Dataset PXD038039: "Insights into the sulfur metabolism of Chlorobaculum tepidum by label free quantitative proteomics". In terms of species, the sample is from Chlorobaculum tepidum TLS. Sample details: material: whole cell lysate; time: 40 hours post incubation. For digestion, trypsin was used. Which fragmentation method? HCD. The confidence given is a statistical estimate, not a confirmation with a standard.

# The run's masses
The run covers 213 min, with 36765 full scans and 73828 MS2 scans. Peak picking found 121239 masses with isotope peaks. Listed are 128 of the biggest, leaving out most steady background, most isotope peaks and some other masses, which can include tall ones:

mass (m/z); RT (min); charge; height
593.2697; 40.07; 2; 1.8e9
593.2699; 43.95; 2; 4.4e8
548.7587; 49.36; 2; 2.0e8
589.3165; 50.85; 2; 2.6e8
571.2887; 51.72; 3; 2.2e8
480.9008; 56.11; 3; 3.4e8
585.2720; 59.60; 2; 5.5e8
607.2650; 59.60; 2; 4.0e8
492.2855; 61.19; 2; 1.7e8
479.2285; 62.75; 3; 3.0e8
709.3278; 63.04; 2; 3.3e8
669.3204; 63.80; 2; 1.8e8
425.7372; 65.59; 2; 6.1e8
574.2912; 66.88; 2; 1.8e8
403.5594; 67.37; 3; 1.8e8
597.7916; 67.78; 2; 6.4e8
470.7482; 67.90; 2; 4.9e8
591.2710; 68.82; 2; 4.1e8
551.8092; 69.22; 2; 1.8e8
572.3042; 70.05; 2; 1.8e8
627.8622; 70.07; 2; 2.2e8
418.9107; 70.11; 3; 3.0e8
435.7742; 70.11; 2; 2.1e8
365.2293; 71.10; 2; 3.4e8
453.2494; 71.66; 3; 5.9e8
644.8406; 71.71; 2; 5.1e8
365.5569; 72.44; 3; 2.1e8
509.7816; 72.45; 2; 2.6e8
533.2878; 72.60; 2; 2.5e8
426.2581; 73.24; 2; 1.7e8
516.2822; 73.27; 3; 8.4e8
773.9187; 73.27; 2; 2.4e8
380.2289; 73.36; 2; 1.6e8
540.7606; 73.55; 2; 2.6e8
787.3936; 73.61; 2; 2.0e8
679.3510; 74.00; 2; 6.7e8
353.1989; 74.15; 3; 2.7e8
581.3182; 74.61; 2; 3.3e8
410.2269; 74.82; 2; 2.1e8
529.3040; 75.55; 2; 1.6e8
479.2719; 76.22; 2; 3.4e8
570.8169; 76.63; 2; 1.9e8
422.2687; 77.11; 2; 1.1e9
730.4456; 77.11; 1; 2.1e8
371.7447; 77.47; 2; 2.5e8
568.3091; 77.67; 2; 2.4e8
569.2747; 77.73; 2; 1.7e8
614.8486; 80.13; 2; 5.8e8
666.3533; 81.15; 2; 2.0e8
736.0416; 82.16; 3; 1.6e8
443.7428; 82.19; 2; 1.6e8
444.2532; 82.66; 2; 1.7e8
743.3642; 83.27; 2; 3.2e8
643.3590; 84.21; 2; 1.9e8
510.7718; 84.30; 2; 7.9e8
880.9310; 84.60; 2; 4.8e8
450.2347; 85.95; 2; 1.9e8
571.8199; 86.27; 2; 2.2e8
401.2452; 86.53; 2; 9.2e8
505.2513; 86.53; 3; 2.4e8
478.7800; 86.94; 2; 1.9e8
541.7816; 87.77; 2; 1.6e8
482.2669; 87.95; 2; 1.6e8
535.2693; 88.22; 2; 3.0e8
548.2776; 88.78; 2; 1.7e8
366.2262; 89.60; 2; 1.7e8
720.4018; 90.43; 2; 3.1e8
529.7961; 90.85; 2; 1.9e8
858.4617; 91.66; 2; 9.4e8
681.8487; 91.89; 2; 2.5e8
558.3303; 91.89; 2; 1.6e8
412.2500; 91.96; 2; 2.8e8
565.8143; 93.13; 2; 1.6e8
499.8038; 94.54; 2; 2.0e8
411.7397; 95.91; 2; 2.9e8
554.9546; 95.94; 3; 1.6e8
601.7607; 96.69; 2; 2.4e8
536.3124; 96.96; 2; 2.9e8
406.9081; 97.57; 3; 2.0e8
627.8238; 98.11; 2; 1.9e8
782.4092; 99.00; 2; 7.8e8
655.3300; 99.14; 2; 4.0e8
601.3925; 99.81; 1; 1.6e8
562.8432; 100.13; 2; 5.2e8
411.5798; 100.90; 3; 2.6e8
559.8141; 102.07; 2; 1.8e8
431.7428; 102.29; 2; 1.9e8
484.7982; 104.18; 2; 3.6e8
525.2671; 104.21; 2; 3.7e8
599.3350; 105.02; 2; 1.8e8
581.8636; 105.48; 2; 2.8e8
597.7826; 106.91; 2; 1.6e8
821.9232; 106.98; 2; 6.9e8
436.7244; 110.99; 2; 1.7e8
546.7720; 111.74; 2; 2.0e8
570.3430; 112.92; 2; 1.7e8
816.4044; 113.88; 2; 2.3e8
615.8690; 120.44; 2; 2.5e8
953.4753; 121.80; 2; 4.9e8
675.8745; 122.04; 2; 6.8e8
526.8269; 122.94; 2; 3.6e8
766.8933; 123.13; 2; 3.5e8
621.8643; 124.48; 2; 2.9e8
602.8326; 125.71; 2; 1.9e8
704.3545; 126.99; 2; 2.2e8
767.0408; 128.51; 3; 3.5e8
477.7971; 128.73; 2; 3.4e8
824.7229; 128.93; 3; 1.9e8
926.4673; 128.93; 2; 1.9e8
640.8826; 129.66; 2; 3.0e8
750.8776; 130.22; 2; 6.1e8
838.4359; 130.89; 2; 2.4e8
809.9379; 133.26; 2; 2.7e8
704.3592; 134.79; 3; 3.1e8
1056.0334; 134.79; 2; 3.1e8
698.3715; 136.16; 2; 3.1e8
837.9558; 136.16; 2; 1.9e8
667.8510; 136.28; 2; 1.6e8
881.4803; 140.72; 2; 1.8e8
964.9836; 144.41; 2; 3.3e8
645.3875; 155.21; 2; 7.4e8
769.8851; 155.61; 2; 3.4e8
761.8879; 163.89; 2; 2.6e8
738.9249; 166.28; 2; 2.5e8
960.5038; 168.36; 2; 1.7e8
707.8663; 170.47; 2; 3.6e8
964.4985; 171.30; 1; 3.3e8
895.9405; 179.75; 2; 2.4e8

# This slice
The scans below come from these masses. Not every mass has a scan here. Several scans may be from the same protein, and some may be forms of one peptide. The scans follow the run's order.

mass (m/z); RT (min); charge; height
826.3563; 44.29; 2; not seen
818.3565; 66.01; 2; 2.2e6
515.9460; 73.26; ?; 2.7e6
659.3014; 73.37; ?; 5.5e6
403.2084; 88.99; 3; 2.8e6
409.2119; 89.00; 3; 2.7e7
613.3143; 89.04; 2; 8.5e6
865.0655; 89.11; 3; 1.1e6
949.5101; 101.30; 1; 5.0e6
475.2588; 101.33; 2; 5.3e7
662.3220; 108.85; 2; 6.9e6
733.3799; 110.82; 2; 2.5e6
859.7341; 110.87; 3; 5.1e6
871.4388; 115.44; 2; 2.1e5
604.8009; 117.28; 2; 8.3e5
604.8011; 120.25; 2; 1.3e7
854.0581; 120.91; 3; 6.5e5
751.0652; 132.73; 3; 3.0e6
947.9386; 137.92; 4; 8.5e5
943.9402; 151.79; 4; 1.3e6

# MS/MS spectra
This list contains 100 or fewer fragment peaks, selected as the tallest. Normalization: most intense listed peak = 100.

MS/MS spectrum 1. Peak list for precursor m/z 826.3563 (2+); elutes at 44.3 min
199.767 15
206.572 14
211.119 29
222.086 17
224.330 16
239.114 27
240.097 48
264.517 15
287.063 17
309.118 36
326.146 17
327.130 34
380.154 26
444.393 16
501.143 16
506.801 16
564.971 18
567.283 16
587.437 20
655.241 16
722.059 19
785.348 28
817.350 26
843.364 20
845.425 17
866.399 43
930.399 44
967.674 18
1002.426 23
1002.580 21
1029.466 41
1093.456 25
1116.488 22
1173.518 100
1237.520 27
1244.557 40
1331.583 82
Candidate: QQSAGSYSEM[+15.9949]TQYR
Estimated confidence: 0.90
Could also be: nothing close
From: Outer membrane lipoprotein BamD-like domain-containing protein (CT0640, Q8KEP6)
Peak annotations: 239.114 [b2-H2O], 240.097 [b2-NH3], 326.146 [b3-H2O], 327.130 [b3-NH3], 567.283 [y4], 817.350 [prec-H2O(2+)], 843.364 [y6], 866.399 [y7-CH4SO], 930.399 [y7], 1029.466 [y8-CH4SO], 1093.456 [y8], 1116.488 [y9-CH4SO], 1173.518 [y10-CH4SO], 1237.520 [y10], 1244.557 [y11-CH4SO], 1331.583 [y12-CH4SO]

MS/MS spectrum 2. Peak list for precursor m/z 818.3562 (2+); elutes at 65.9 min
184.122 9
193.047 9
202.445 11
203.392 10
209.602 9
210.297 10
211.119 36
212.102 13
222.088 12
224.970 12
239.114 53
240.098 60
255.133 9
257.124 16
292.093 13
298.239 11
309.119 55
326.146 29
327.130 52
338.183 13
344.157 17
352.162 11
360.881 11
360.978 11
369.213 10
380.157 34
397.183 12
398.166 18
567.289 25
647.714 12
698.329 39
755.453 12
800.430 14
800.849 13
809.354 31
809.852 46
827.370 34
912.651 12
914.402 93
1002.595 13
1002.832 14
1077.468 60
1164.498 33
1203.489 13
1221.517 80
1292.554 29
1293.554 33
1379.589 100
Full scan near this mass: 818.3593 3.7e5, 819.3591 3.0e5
Against scan 1, this peptide measures about 16.00 Da lighter. Shared peaks include that scan's y4. Moved by the same mass: that scan's y6 to 827.370, y7 to 914.402, y8 to 1077.468, y10 to 1221.517.
Candidate: QQSAGSYSEMTQYR
Estimated confidence: 0.99
Could also be: nothing close
From: Outer membrane lipoprotein BamD-like domain-containing protein (CT0640, Q8KEP6)
Peak annotations: 239.114 [b2-H2O], 240.098 [b2-NH3], 257.124 [b2], 326.146 [b3-H2O], 327.130 [b3-NH3], 338.183 [y2], 344.157 [b3], 397.183 [b4-H2O], 398.166 [b4-NH3], 567.289 [y4], 698.329 [y5], 809.852 [prec-NH3(2+)], 827.370 [y6], 914.402 [y7], 1077.468 [y8], 1164.498 [y9], 1221.517 [y10], 1292.554 [y11], 1293.554 [y11 13C], 1379.589 [y12]

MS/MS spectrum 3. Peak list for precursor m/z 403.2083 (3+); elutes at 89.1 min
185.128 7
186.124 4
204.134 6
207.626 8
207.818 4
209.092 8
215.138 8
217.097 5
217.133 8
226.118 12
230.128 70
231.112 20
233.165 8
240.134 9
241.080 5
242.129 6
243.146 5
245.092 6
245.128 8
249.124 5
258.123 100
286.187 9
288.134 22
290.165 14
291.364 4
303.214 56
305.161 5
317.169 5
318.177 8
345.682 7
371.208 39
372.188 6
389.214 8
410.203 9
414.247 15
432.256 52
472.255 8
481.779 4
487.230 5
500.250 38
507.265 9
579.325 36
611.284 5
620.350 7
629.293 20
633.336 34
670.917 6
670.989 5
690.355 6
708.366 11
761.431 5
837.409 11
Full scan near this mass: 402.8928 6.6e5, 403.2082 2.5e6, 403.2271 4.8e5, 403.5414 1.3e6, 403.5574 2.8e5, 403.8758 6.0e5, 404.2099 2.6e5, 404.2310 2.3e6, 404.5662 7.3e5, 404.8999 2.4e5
Candidate: QFIEE[-18.0106]FEKR
Estimated confidence: 0.65
Could also be: QFIE[-18.0106]EFEKR [0.25]
The peaks do not settle the modification site.
From: C_GCAxxG_C_C family protein (CT0642, Q8KEP4)
Peak annotations (first sequence): 207.626 [y3-H2O(2+)], 241.080 [internal EE[-18.0106]], 258.123 [b2-H2O], 286.187 [y2-NH3], 290.165 [y4(2+)], 303.214 [y2], 345.682 [y5(2+)], 371.208 [b3-H2O], 372.188 [b3-NH3], 389.214 [b3], 410.203 [y6(2+)], 414.247 [y3-H2O], 432.256 [y3], 500.250 [b4-H2O], 579.325 [y4], 611.284 [b5-H2O], 629.293 [b5], 690.355 [y5]

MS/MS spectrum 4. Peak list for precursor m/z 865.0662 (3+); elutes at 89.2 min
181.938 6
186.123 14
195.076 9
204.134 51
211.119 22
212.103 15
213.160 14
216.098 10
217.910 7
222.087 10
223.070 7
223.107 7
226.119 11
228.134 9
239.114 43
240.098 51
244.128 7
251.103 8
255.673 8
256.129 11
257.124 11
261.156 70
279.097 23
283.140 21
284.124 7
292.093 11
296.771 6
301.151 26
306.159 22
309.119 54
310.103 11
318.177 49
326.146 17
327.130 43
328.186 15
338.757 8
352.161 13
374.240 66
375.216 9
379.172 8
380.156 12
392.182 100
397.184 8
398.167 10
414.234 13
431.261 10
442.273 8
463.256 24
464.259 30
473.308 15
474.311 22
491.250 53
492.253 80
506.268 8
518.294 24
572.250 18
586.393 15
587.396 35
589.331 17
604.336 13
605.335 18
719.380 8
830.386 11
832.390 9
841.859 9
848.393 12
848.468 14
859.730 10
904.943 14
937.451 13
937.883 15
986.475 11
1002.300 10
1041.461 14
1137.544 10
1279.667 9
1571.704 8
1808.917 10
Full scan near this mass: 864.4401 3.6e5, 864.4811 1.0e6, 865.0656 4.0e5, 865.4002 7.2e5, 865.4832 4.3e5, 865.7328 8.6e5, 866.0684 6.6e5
Candidate: QQSAGSYSEM[+15.9949]TQYREEIASLNGK
Estimated confidence: 0.90
Could also be: nothing close
From: Outer membrane lipoprotein BamD-like domain-containing protein (CT0640, Q8KEP6)
Peak annotations: 186.123 [y2-H2O], 204.134 [y2], 216.098 [internal SAG], 239.114 [b2-H2O], 240.098 [b2-NH3], 257.124 [b2], 301.151 [y3-NH3], 318.177 [y3], 326.146 [b3-H2O], 327.130 [b3-NH3], 397.184 [b4-H2O], 398.167 [b4-NH3], 414.234 [y4-NH3], 431.261 [y4], 518.294 [y5], 589.331 [y6], 937.883 [b16-NH3(2+)], 1279.667 [y11]

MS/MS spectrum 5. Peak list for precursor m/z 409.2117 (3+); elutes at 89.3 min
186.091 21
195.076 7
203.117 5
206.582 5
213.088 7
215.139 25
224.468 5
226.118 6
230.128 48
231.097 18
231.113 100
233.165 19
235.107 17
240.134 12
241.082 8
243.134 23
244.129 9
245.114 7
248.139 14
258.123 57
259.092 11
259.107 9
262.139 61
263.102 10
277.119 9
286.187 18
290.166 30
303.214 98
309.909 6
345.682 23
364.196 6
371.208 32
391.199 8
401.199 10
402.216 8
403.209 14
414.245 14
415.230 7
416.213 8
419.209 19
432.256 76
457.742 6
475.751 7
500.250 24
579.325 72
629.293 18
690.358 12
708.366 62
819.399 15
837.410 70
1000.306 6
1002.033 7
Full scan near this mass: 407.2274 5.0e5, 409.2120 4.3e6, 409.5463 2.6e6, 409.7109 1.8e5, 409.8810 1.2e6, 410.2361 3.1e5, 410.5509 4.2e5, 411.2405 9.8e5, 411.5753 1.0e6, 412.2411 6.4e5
Candidate: QFIEEFEKR
Estimated confidence: 0.99
Could also be: nothing close
From: C_GCAxxG_C_C family protein (CT0642, Q8KEP4)
Peak annotations: 215.139 [internal IE-CO], 231.097 [internal EE-CO], 241.082 [internal EE-H2O], 243.134 [internal IE], 248.139 [a2], 258.123 [b2-H2O], 259.092 [internal EE], 259.107 [b2-NH3], 277.119 [internal EF], 286.187 [y2-NH3], 290.166 [y4(2+)], 303.214 [y2], 345.682 [y5-H2O(2+)], 371.208 [b3-H2O], 403.209 [prec-H2O(3+)], 414.245 [y3-H2O], 415.230 [y3-NH3], 419.209 [y6(2+)], 432.256 [y3], 475.751 [y7(2+)], 500.250 [b4-H2O], 579.325 [y4], 629.293 [b5-H2O], 690.358 [y5-H2O], 708.366 [y5], 819.399 [y6-H2O], 837.410 [y6]

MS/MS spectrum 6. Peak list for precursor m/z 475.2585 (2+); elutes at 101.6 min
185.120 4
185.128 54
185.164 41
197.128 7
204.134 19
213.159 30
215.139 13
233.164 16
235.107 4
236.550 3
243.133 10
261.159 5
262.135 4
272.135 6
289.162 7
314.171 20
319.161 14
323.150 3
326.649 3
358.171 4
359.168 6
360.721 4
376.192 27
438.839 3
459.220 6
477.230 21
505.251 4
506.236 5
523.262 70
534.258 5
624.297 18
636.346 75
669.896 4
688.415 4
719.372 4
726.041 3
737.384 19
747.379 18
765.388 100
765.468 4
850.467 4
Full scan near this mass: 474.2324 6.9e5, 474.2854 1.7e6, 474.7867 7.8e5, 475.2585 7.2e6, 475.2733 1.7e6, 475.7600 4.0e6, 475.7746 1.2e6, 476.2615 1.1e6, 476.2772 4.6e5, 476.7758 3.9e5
Candidate: ALELFSNR
Estimated confidence: 0.99
Could also be: nothing close
From: C_GCAxxG_C_C family protein (CT0642, Q8KEP4)
Peak annotations: 185.128 [b2], 215.139 [internal LE-CO], 233.164 [internal LF-CO], 235.107 [internal FS], 243.133 [internal LE], 261.159 [internal LF], 262.135 [y4(2+)], 272.135 [y2-NH3], 289.162 [y2], 314.171 [b3], 359.168 [y3-NH3], 376.192 [y3], 505.251 [y4-H2O], 506.236 [y4-NH3], 523.262 [y4], 636.346 [y5], 747.379 [y6-H2O], 765.388 [y6]

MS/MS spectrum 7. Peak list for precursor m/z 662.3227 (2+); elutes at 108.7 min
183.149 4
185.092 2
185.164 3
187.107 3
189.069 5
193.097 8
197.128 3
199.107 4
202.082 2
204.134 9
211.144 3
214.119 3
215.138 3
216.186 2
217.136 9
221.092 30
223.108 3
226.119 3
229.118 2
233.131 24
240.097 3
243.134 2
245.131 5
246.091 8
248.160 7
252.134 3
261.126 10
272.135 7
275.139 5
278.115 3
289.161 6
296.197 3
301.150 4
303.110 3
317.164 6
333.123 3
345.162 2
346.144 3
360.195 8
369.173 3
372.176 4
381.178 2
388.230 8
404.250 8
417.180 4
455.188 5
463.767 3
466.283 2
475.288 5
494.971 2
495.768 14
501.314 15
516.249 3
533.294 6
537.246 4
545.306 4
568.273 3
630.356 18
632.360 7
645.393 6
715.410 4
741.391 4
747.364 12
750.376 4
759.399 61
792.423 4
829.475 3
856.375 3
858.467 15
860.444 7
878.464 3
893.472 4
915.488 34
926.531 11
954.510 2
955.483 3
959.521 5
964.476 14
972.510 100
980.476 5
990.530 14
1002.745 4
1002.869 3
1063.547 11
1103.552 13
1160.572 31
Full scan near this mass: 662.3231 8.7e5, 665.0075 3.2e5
Candidate: YGMGGVEELVNR
Estimated confidence: 0.99
Could also be: nothing close
From: C_GCAxxG_C_C family protein (CT0642, Q8KEP4)
Peak annotations: 189.069 [internal GM], 193.097 [a2], 214.119 [internal VN], 215.138 [internal EL-CO], 221.092 [b2], 229.118 [internal VE], 243.134 [internal EL], 246.091 [internal GMG], 272.135 [y2-NH3], 289.161 [y2], 303.110 [internal GMGG], 372.176 [internal EEL], 388.230 [y3], 501.314 [y4], 630.356 [y5], 741.391 [y6-H2O], 759.399 [y6], 858.467 [y7], 915.488 [y8], 955.483 [y9-NH3], 972.510 [y9], 1103.552 [y10], 1160.572 [y11]
Probably co-isolated: TSHEISKIEVLSDEQIR (3+, m/z 662.02): 455.188 [b4], 545.306 [y4], 568.273 [b5], 747.364 [y6], 860.444 [y7], 959.521 [y8]

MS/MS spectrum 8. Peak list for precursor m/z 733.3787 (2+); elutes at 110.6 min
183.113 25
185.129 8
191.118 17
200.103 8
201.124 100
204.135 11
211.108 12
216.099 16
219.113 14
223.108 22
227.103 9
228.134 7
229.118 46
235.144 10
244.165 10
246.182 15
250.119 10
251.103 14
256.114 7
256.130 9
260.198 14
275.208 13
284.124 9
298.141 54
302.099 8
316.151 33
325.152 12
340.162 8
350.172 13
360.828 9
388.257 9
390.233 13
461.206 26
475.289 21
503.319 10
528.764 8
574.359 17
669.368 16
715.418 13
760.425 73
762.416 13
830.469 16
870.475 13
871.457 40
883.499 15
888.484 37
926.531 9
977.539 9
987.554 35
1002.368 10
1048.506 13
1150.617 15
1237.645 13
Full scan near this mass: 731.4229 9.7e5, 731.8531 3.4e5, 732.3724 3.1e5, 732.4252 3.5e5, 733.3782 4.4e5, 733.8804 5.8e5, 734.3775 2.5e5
Candidate: DLSYVQGEVSQLK
Estimated confidence: 0.99
Could also be: nothing close
From: Outer membrane lipoprotein BamD-like domain-containing protein (CT0640, Q8KEP6)
Peak annotations: 201.124 [a2], 211.108 [b2-H2O], 216.099 [internal SQ], 223.108 [internal SY-CO], 228.134 [internal VQ], 229.118 [b2], 251.103 [internal SY], 260.198 [y2], 298.141 [b3-H2O], 316.151 [b3], 350.172 [internal SYV], 388.257 [y3], 461.206 [b4-H2O], 475.289 [y4], 574.359 [y5], 760.425 [y7], 870.475 [y8-H2O], 871.457 [y8-NH3], 888.484 [y8], 987.554 [y9], 1150.617 [y10], 1237.645 [y11]

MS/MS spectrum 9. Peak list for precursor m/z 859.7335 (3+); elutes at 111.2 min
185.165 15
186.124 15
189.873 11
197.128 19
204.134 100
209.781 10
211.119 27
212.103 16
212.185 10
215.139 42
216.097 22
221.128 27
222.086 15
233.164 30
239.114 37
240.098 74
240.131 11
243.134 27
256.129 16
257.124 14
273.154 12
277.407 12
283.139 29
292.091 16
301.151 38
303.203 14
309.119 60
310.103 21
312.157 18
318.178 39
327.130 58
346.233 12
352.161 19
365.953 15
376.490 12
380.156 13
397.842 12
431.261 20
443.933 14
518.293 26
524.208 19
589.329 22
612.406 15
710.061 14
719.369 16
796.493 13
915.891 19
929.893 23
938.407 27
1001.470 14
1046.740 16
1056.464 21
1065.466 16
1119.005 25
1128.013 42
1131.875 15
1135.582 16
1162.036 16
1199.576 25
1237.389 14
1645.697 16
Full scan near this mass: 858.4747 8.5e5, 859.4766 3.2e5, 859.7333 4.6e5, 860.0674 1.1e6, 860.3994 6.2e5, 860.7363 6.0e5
Against scan 4, this peptide measures about 16.00 Da lighter. Shared peaks include scan 4's b2, y2, y3, y4, y5 and y6.
Candidate: QQSAGSYSEMTQYREEIASLNGK
Estimated confidence: 0.90
Could also be: nothing close
From: Outer membrane lipoprotein BamD-like domain-containing protein (CT0640, Q8KEP6)
Peak annotations: 186.124 [y2-H2O], 204.134 [y2], 216.097 [internal SAG], 239.114 [b2-H2O], 240.098 [b2-NH3], 257.124 [b2], 301.151 [y3-NH3], 318.178 [y3], 327.130 [b3-NH3], 431.261 [y4], 518.293 [y5], 589.329 [y6], 1001.470 [y17-NH3(2+)], 1065.466 [b19-NH3(2+)]

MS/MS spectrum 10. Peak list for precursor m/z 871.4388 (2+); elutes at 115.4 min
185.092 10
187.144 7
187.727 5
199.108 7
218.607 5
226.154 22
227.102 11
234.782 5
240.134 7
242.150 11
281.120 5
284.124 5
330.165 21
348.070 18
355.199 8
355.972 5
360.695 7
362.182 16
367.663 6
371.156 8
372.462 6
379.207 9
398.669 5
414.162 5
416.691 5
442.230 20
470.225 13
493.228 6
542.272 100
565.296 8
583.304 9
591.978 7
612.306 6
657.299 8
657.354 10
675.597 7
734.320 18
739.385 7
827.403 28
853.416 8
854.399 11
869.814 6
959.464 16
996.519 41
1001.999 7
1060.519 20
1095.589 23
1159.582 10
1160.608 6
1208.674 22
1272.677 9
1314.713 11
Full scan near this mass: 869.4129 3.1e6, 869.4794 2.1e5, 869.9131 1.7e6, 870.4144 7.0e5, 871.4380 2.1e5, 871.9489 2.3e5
Candidate: none found
Part of the spectrum fits: SPEGVLVGTVM[+15.9949]QGGPAAR (2+, m/z 871.45): 185.092 [b2], 371.156 [b4], 470.225 [b5], 1060.519 [y11], 1159.582 [y12], 1272.677 [y13]

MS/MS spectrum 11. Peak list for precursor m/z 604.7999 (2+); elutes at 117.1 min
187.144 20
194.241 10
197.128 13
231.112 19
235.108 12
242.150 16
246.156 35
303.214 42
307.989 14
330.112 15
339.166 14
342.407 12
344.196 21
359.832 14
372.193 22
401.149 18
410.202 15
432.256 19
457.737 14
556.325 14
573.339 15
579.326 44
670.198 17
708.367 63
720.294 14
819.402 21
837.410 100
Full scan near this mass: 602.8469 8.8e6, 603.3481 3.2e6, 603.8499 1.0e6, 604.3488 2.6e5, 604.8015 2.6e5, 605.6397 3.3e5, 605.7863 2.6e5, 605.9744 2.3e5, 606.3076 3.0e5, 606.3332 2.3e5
Compared with scan 5, this peptide measures about 17.03 Da lighter. Shared peaks include scan 5's y2, y3, y4, y5 and y6.
Candidate: [-17.0265]-QFIEEFEKR
Estimated confidence: 0.99
Could also be: nothing close
From: C_GCAxxG_C_C family protein (CT0642, Q8KEP4)
Peak annotations: 231.112 [a2], 303.214 [y2], 344.196 [a3], 372.193 [b3], 410.202 [y6-H2O(2+)], 432.256 [y3], 579.326 [y4], 708.367 [y5], 819.402 [y6-H2O], 837.410 [y6]

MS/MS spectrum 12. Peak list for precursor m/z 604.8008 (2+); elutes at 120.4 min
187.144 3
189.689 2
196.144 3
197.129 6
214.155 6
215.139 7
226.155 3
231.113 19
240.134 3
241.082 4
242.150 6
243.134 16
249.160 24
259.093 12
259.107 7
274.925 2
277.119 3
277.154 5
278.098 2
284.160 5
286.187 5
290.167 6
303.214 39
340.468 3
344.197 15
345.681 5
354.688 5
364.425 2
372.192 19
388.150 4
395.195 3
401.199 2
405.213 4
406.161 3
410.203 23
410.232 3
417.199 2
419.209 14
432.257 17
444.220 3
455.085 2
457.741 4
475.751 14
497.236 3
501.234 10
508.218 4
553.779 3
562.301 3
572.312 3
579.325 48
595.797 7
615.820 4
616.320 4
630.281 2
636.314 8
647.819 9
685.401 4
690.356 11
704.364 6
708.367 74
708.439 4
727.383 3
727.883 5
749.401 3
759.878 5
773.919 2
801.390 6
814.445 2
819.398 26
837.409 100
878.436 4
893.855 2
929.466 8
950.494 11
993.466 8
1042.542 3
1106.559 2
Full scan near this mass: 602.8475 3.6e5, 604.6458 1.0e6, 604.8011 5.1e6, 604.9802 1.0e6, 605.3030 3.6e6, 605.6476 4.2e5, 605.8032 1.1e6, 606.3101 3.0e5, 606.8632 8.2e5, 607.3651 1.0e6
The same precursor as scan 11, but 3 min later. Recurring here: scan 11's b3, y2, y3, y4, y5 and y6.
Candidate: [-17.0265]-QFIEEFEKR
Estimated confidence: 0.99
Could also be: nothing close
From: C_GCAxxG_C_C family protein (CT0642, Q8KEP4)
Peak annotations: 215.139 [internal IE-CO], 231.113 [a2], 241.082 [internal EE-H2O], 243.134 [internal IE], 259.093 [internal EE], 259.107 [b2], 277.119 [internal EF], 286.187 [y2-NH3], 290.167 [y4(2+)], 303.214 [y2], 344.197 [a3], 345.681 [y5-H2O(2+)], 354.688 [y5(2+)], 372.192 [b3], 388.150 [internal EEF-H2O], 406.161 [internal EEF], 410.203 [y6-H2O(2+)], 419.209 [y6(2+)], 432.257 [y3], 475.751 [y7(2+)], 501.234 [b4], 562.301 [y4-NH3], 579.325 [y4], 595.797 [prec-H2O(2+)], 630.281 [b5], 690.356 [y5-H2O], 708.367 [y5], 819.398 [y6-H2O], 837.409 [y6], 950.494 [y7]
Probably co-isolated: YLQLSTIDELKDM[+15.9949]AR (3+, m/z 604.65): 277.154 [b2], 405.213 [b3], 508.218 [y4], 636.314 [y5], 749.401 [y6], 878.436 [y7], 993.466 [y8], 1106.559 [y9]

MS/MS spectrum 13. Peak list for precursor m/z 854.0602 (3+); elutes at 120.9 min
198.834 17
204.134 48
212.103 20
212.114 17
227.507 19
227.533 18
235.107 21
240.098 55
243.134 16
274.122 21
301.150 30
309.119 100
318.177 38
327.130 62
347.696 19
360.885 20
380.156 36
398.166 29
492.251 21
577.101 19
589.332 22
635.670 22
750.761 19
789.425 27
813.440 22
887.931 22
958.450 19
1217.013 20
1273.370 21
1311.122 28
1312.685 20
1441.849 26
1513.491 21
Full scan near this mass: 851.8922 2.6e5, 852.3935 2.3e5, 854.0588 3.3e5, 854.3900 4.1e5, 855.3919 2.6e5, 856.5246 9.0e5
Relative to scan 9, the neutral mass is about 17.02 Da lighter. Recurring here: scan 9's y2, y3 and y6. Shifted by that mass: that scan's b2 to 240.098.
Candidate: [-17.0265]-QQSAGSYSEMTQYREEIASLNGK
Estimated confidence: 0.90
Could also be: nothing close
From: Outer membrane lipoprotein BamD-like domain-containing protein (CT0640, Q8KEP6)
Peak annotations: 204.134 [y2], 212.103 [a2], 240.098 [b2], 243.134 [internal EI], 301.150 [y3-NH3], 309.119 [b3-H2O], 318.177 [y3], 327.130 [b3], 380.156 [b4-H2O], 398.166 [b4], 589.332 [y6], 813.440 [y8-H2O]

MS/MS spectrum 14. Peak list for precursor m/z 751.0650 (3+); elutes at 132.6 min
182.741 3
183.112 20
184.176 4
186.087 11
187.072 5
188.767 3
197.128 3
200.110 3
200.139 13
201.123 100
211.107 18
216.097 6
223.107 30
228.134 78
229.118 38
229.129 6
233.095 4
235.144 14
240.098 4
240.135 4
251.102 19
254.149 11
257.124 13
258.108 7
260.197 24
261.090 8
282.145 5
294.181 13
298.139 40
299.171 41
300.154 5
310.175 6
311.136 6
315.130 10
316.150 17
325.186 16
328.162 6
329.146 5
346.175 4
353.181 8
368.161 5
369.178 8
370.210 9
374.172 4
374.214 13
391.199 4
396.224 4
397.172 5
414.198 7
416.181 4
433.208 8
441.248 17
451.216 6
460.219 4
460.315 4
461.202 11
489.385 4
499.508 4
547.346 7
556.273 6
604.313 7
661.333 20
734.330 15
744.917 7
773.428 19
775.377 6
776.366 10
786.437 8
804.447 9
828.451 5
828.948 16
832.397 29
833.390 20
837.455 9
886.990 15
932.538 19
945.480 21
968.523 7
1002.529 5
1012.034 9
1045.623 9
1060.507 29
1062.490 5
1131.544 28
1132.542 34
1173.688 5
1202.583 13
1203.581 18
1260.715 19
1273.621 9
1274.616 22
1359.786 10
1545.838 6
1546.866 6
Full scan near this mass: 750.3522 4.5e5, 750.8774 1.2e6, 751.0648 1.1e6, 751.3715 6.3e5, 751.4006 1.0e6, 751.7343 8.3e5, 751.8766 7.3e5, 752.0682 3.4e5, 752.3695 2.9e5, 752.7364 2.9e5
Compared with scan 8, this peptide measures about 785.43 Da heavier. Shared peaks include that scan's b2, b3 and y2. Shifted by that mass: that scan's y3 to 1173.688 (y10 here), y4 to 1260.715 (y11 here), y5 to 1359.786 (y12 here), y7 to 1545.838 (y14 here).
Candidate: DLSYVQGEVSQLKQESTVIK
Estimated confidence: 0.99
Could also be: nothing close
From: Outer membrane lipoprotein BamD-like domain-containing protein (CT0640, Q8KEP6)
Peak annotations: 201.123 [a2], 211.107 [b2-H2O], 229.118 [b2], 260.197 [y2], 298.139 [b3-H2O], 315.130 [internal QGE], 316.150 [b3], 391.199 [internal YVQ], 414.198 [internal VQGE], 460.315 [y4], 461.202 [b4-H2O], 547.346 [y5], 744.917 [y13(2+)], 773.428 [y14(2+)], 786.437 [y7-H2O], 804.447 [y7], 828.451 [y15-H2O(2+)], 828.948 [y15-NH3(2+)], 837.455 [y15(2+)], 886.990 [y16(2+)], 932.538 [y8], 968.523 [y17(2+)], 1012.034 [y18(2+)], 1045.623 [y9], 1173.688 [y10], 1260.715 [y11], 1359.786 [y12], 1545.838 [y14]
Probably co-isolated: LNAAADLGNGYFFK (2+, m/z 750.88): 228.134 [b2], 294.181 [y2], 299.171 [b3], 370.210 [b4], 441.248 [b5], 556.273 [b6], 604.313 [y4], 661.333 [y5], 775.377 [y6], 832.397 [y7], 945.480 [y8], 1060.507 [b11], 1131.544 [y10], 1202.583 [y11], 1273.621 [y12]

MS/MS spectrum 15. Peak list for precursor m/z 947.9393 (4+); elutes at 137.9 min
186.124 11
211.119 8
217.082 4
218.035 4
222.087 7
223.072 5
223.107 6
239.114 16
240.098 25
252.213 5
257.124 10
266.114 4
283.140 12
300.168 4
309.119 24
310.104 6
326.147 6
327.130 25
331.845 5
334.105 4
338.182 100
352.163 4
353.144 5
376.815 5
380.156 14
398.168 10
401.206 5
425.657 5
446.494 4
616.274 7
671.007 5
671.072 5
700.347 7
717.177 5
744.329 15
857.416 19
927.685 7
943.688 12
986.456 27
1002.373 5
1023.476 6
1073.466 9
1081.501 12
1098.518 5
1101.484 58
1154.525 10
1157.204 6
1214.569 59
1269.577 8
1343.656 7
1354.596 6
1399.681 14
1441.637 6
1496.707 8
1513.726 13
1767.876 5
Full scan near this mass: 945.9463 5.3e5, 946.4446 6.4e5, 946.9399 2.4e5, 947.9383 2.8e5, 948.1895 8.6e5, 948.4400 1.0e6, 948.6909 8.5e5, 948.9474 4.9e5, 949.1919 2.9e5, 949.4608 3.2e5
Against scan 4, this peptide measures about 1195.55 Da heavier. Recurring here: scan 4's b2. Shifted by that mass: scan 4's y2 to 1399.681 (y11 here), y3 to 1513.726 (y12 here).
Candidate: QQSAGSYSEM[+15.9949]TQYREEIASLNGKIDELQYDYR
Estimated confidence: 0.90
Could also be: nothing close
From: Outer membrane lipoprotein BamD-like domain-containing protein (CT0640, Q8KEP6)
Peak annotations: 186.124 [internal GK], 217.082 [internal SE], 239.114 [b2-H2O], 240.098 [b2-NH3], 257.124 [b2], 300.168 [internal NGK], 326.147 [b3-H2O], 327.130 [b3-NH3], 338.182 [y2], 398.168 [b4-NH3], 401.206 [internal EIAS], 616.274 [y4], 700.347 [y11(2+)], 744.329 [y5], 857.416 [y6], 943.688 [prec-NH3(4+)], 986.456 [y7], 1101.484 [y8], 1214.569 [y9], 1343.656 [y22-H2O(2+)], 1399.681 [y11], 1496.707 [y12-NH3], 1513.726 [y12]

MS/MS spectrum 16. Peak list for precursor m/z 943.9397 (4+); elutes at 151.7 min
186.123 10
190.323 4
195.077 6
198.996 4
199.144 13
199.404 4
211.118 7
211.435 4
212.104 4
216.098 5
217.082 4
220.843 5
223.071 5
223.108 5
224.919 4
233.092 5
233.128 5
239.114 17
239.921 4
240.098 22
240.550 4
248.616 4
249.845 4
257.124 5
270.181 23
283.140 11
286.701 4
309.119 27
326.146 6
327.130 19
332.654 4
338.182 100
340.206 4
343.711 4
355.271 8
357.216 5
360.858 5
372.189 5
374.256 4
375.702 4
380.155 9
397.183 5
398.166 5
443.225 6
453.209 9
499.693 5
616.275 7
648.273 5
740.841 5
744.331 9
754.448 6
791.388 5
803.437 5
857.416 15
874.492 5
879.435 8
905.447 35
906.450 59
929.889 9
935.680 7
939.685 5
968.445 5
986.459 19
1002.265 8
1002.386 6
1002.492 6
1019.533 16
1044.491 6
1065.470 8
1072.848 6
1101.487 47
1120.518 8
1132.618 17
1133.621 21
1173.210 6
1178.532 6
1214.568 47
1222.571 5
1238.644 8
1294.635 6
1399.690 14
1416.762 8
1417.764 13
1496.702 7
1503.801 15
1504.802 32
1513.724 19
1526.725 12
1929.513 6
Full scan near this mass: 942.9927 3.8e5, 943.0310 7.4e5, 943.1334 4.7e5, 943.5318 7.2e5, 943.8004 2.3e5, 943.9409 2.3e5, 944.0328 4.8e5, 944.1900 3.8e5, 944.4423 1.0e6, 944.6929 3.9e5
Compared with scan 15, this peptide measures about 16.00 Da lighter. Shared peaks include scan 15's y4, y5, y6, y7, y8, y9, y11 and y12.
Candidate: QQSAGSYSEMTQYREEIASLNGKIDELQYDYR
Estimated confidence: 0.90
Could also be: nothing close
From: Outer membrane lipoprotein BamD-like domain-containing protein (CT0640, Q8KEP6)
Peak annotations: 186.123 [internal GK], 216.098 [internal QS], 217.082 [internal SE], 239.114 [b2-H2O], 240.098 [b2-NH3], 257.124 [b2], 326.146 [b3-H2O], 327.130 [b3-NH3], 338.182 [y2], 357.216 [internal KID], 372.189 [internal SLNG], 397.183 [b4-H2O], 398.166 [b4-NH3], 453.209 [y3], 616.275 [y4], 744.331 [y5], 857.416 [y6], 929.889 [b16-NH3(2+)], 939.685 [prec-NH3(4+)], 968.445 [y7-H2O], 986.459 [y7], 1101.487 [y8], 1178.532 [b21-H2O(2+)], 1214.568 [y9], 1399.690 [y11], 1496.702 [y12-NH3], 1513.724 [y12]

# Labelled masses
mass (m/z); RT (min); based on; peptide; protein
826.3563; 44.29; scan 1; QQSAGSYSEM[+15.9949]TQYR; Outer membrane lipoprotein BamD-like domain-containing protein (Q8KEP6)
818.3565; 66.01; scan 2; QQSAGSYSEMTQYR; Outer membrane lipoprotein BamD-like domain-containing protein (Q8KEP6)
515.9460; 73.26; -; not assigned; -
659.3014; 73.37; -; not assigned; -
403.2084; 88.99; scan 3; QFIEE[-18.0106]FEKR (site uncertain); C_GCAxxG_C_C family protein (Q8KEP4)
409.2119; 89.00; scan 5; QFIEEFEKR; C_GCAxxG_C_C family protein (Q8KEP4)
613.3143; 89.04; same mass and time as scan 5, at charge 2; QFIEEFEKR; C_GCAxxG_C_C family protein (Q8KEP4)
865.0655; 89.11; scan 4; QQSAGSYSEM[+15.9949]TQYREEIASLNGK; Outer membrane lipoprotein BamD-like domain-containing protein (Q8KEP6)
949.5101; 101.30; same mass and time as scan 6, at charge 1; ALELFSNR; C_GCAxxG_C_C family protein (Q8KEP4)
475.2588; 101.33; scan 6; ALELFSNR; C_GCAxxG_C_C family protein (Q8KEP4)
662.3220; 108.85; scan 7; YGMGGVEELVNR; C_GCAxxG_C_C family protein (Q8KEP4)
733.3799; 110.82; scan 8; DLSYVQGEVSQLK; Outer membrane lipoprotein BamD-like domain-containing protein (Q8KEP6)
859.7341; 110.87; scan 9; QQSAGSYSEMTQYREEIASLNGK; Outer membrane lipoprotein BamD-like domain-containing protein (Q8KEP6)
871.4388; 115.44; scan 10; not assigned; -
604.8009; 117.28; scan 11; [-17.0265]-QFIEEFEKR; C_GCAxxG_C_C family protein (Q8KEP4)
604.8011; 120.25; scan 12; [-17.0265]-QFIEEFEKR; C_GCAxxG_C_C family protein (Q8KEP4)
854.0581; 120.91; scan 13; [-17.0265]-QQSAGSYSEMTQYREEIASLNGK; Outer membrane lipoprotein BamD-like domain-containing protein (Q8KEP6)
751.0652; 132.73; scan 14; DLSYVQGEVSQLKQESTVIK; Outer membrane lipoprotein BamD-like domain-containing protein (Q8KEP6)
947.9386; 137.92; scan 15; QQSAGSYSEM[+15.9949]TQYREEIASLNGKIDELQYDYR; Outer membrane lipoprotein BamD-like domain-containing protein (Q8KEP6)
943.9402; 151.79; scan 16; QQSAGSYSEMTQYREEIASLNGKIDELQYDYR; Outer membrane lipoprotein BamD-like domain-containing protein (Q8KEP6)

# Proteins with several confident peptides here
- Scans 1, 2, 4, 8, 9, 13, 14, 15 and 16: 5 peptides of Outer membrane lipoprotein BamD-like domain-containing protein (CT0640, Q8KEP6). These scans cover residues 15-66 of its 262 residues.
- Scans 3, 5, 6, 7, 11 and 12: 3 peptides of C_GCAxxG_C_C family protein (CT0642, Q8KEP4). These scans cover residues 7-14, 69-80 and 89-97 of its 149 residues.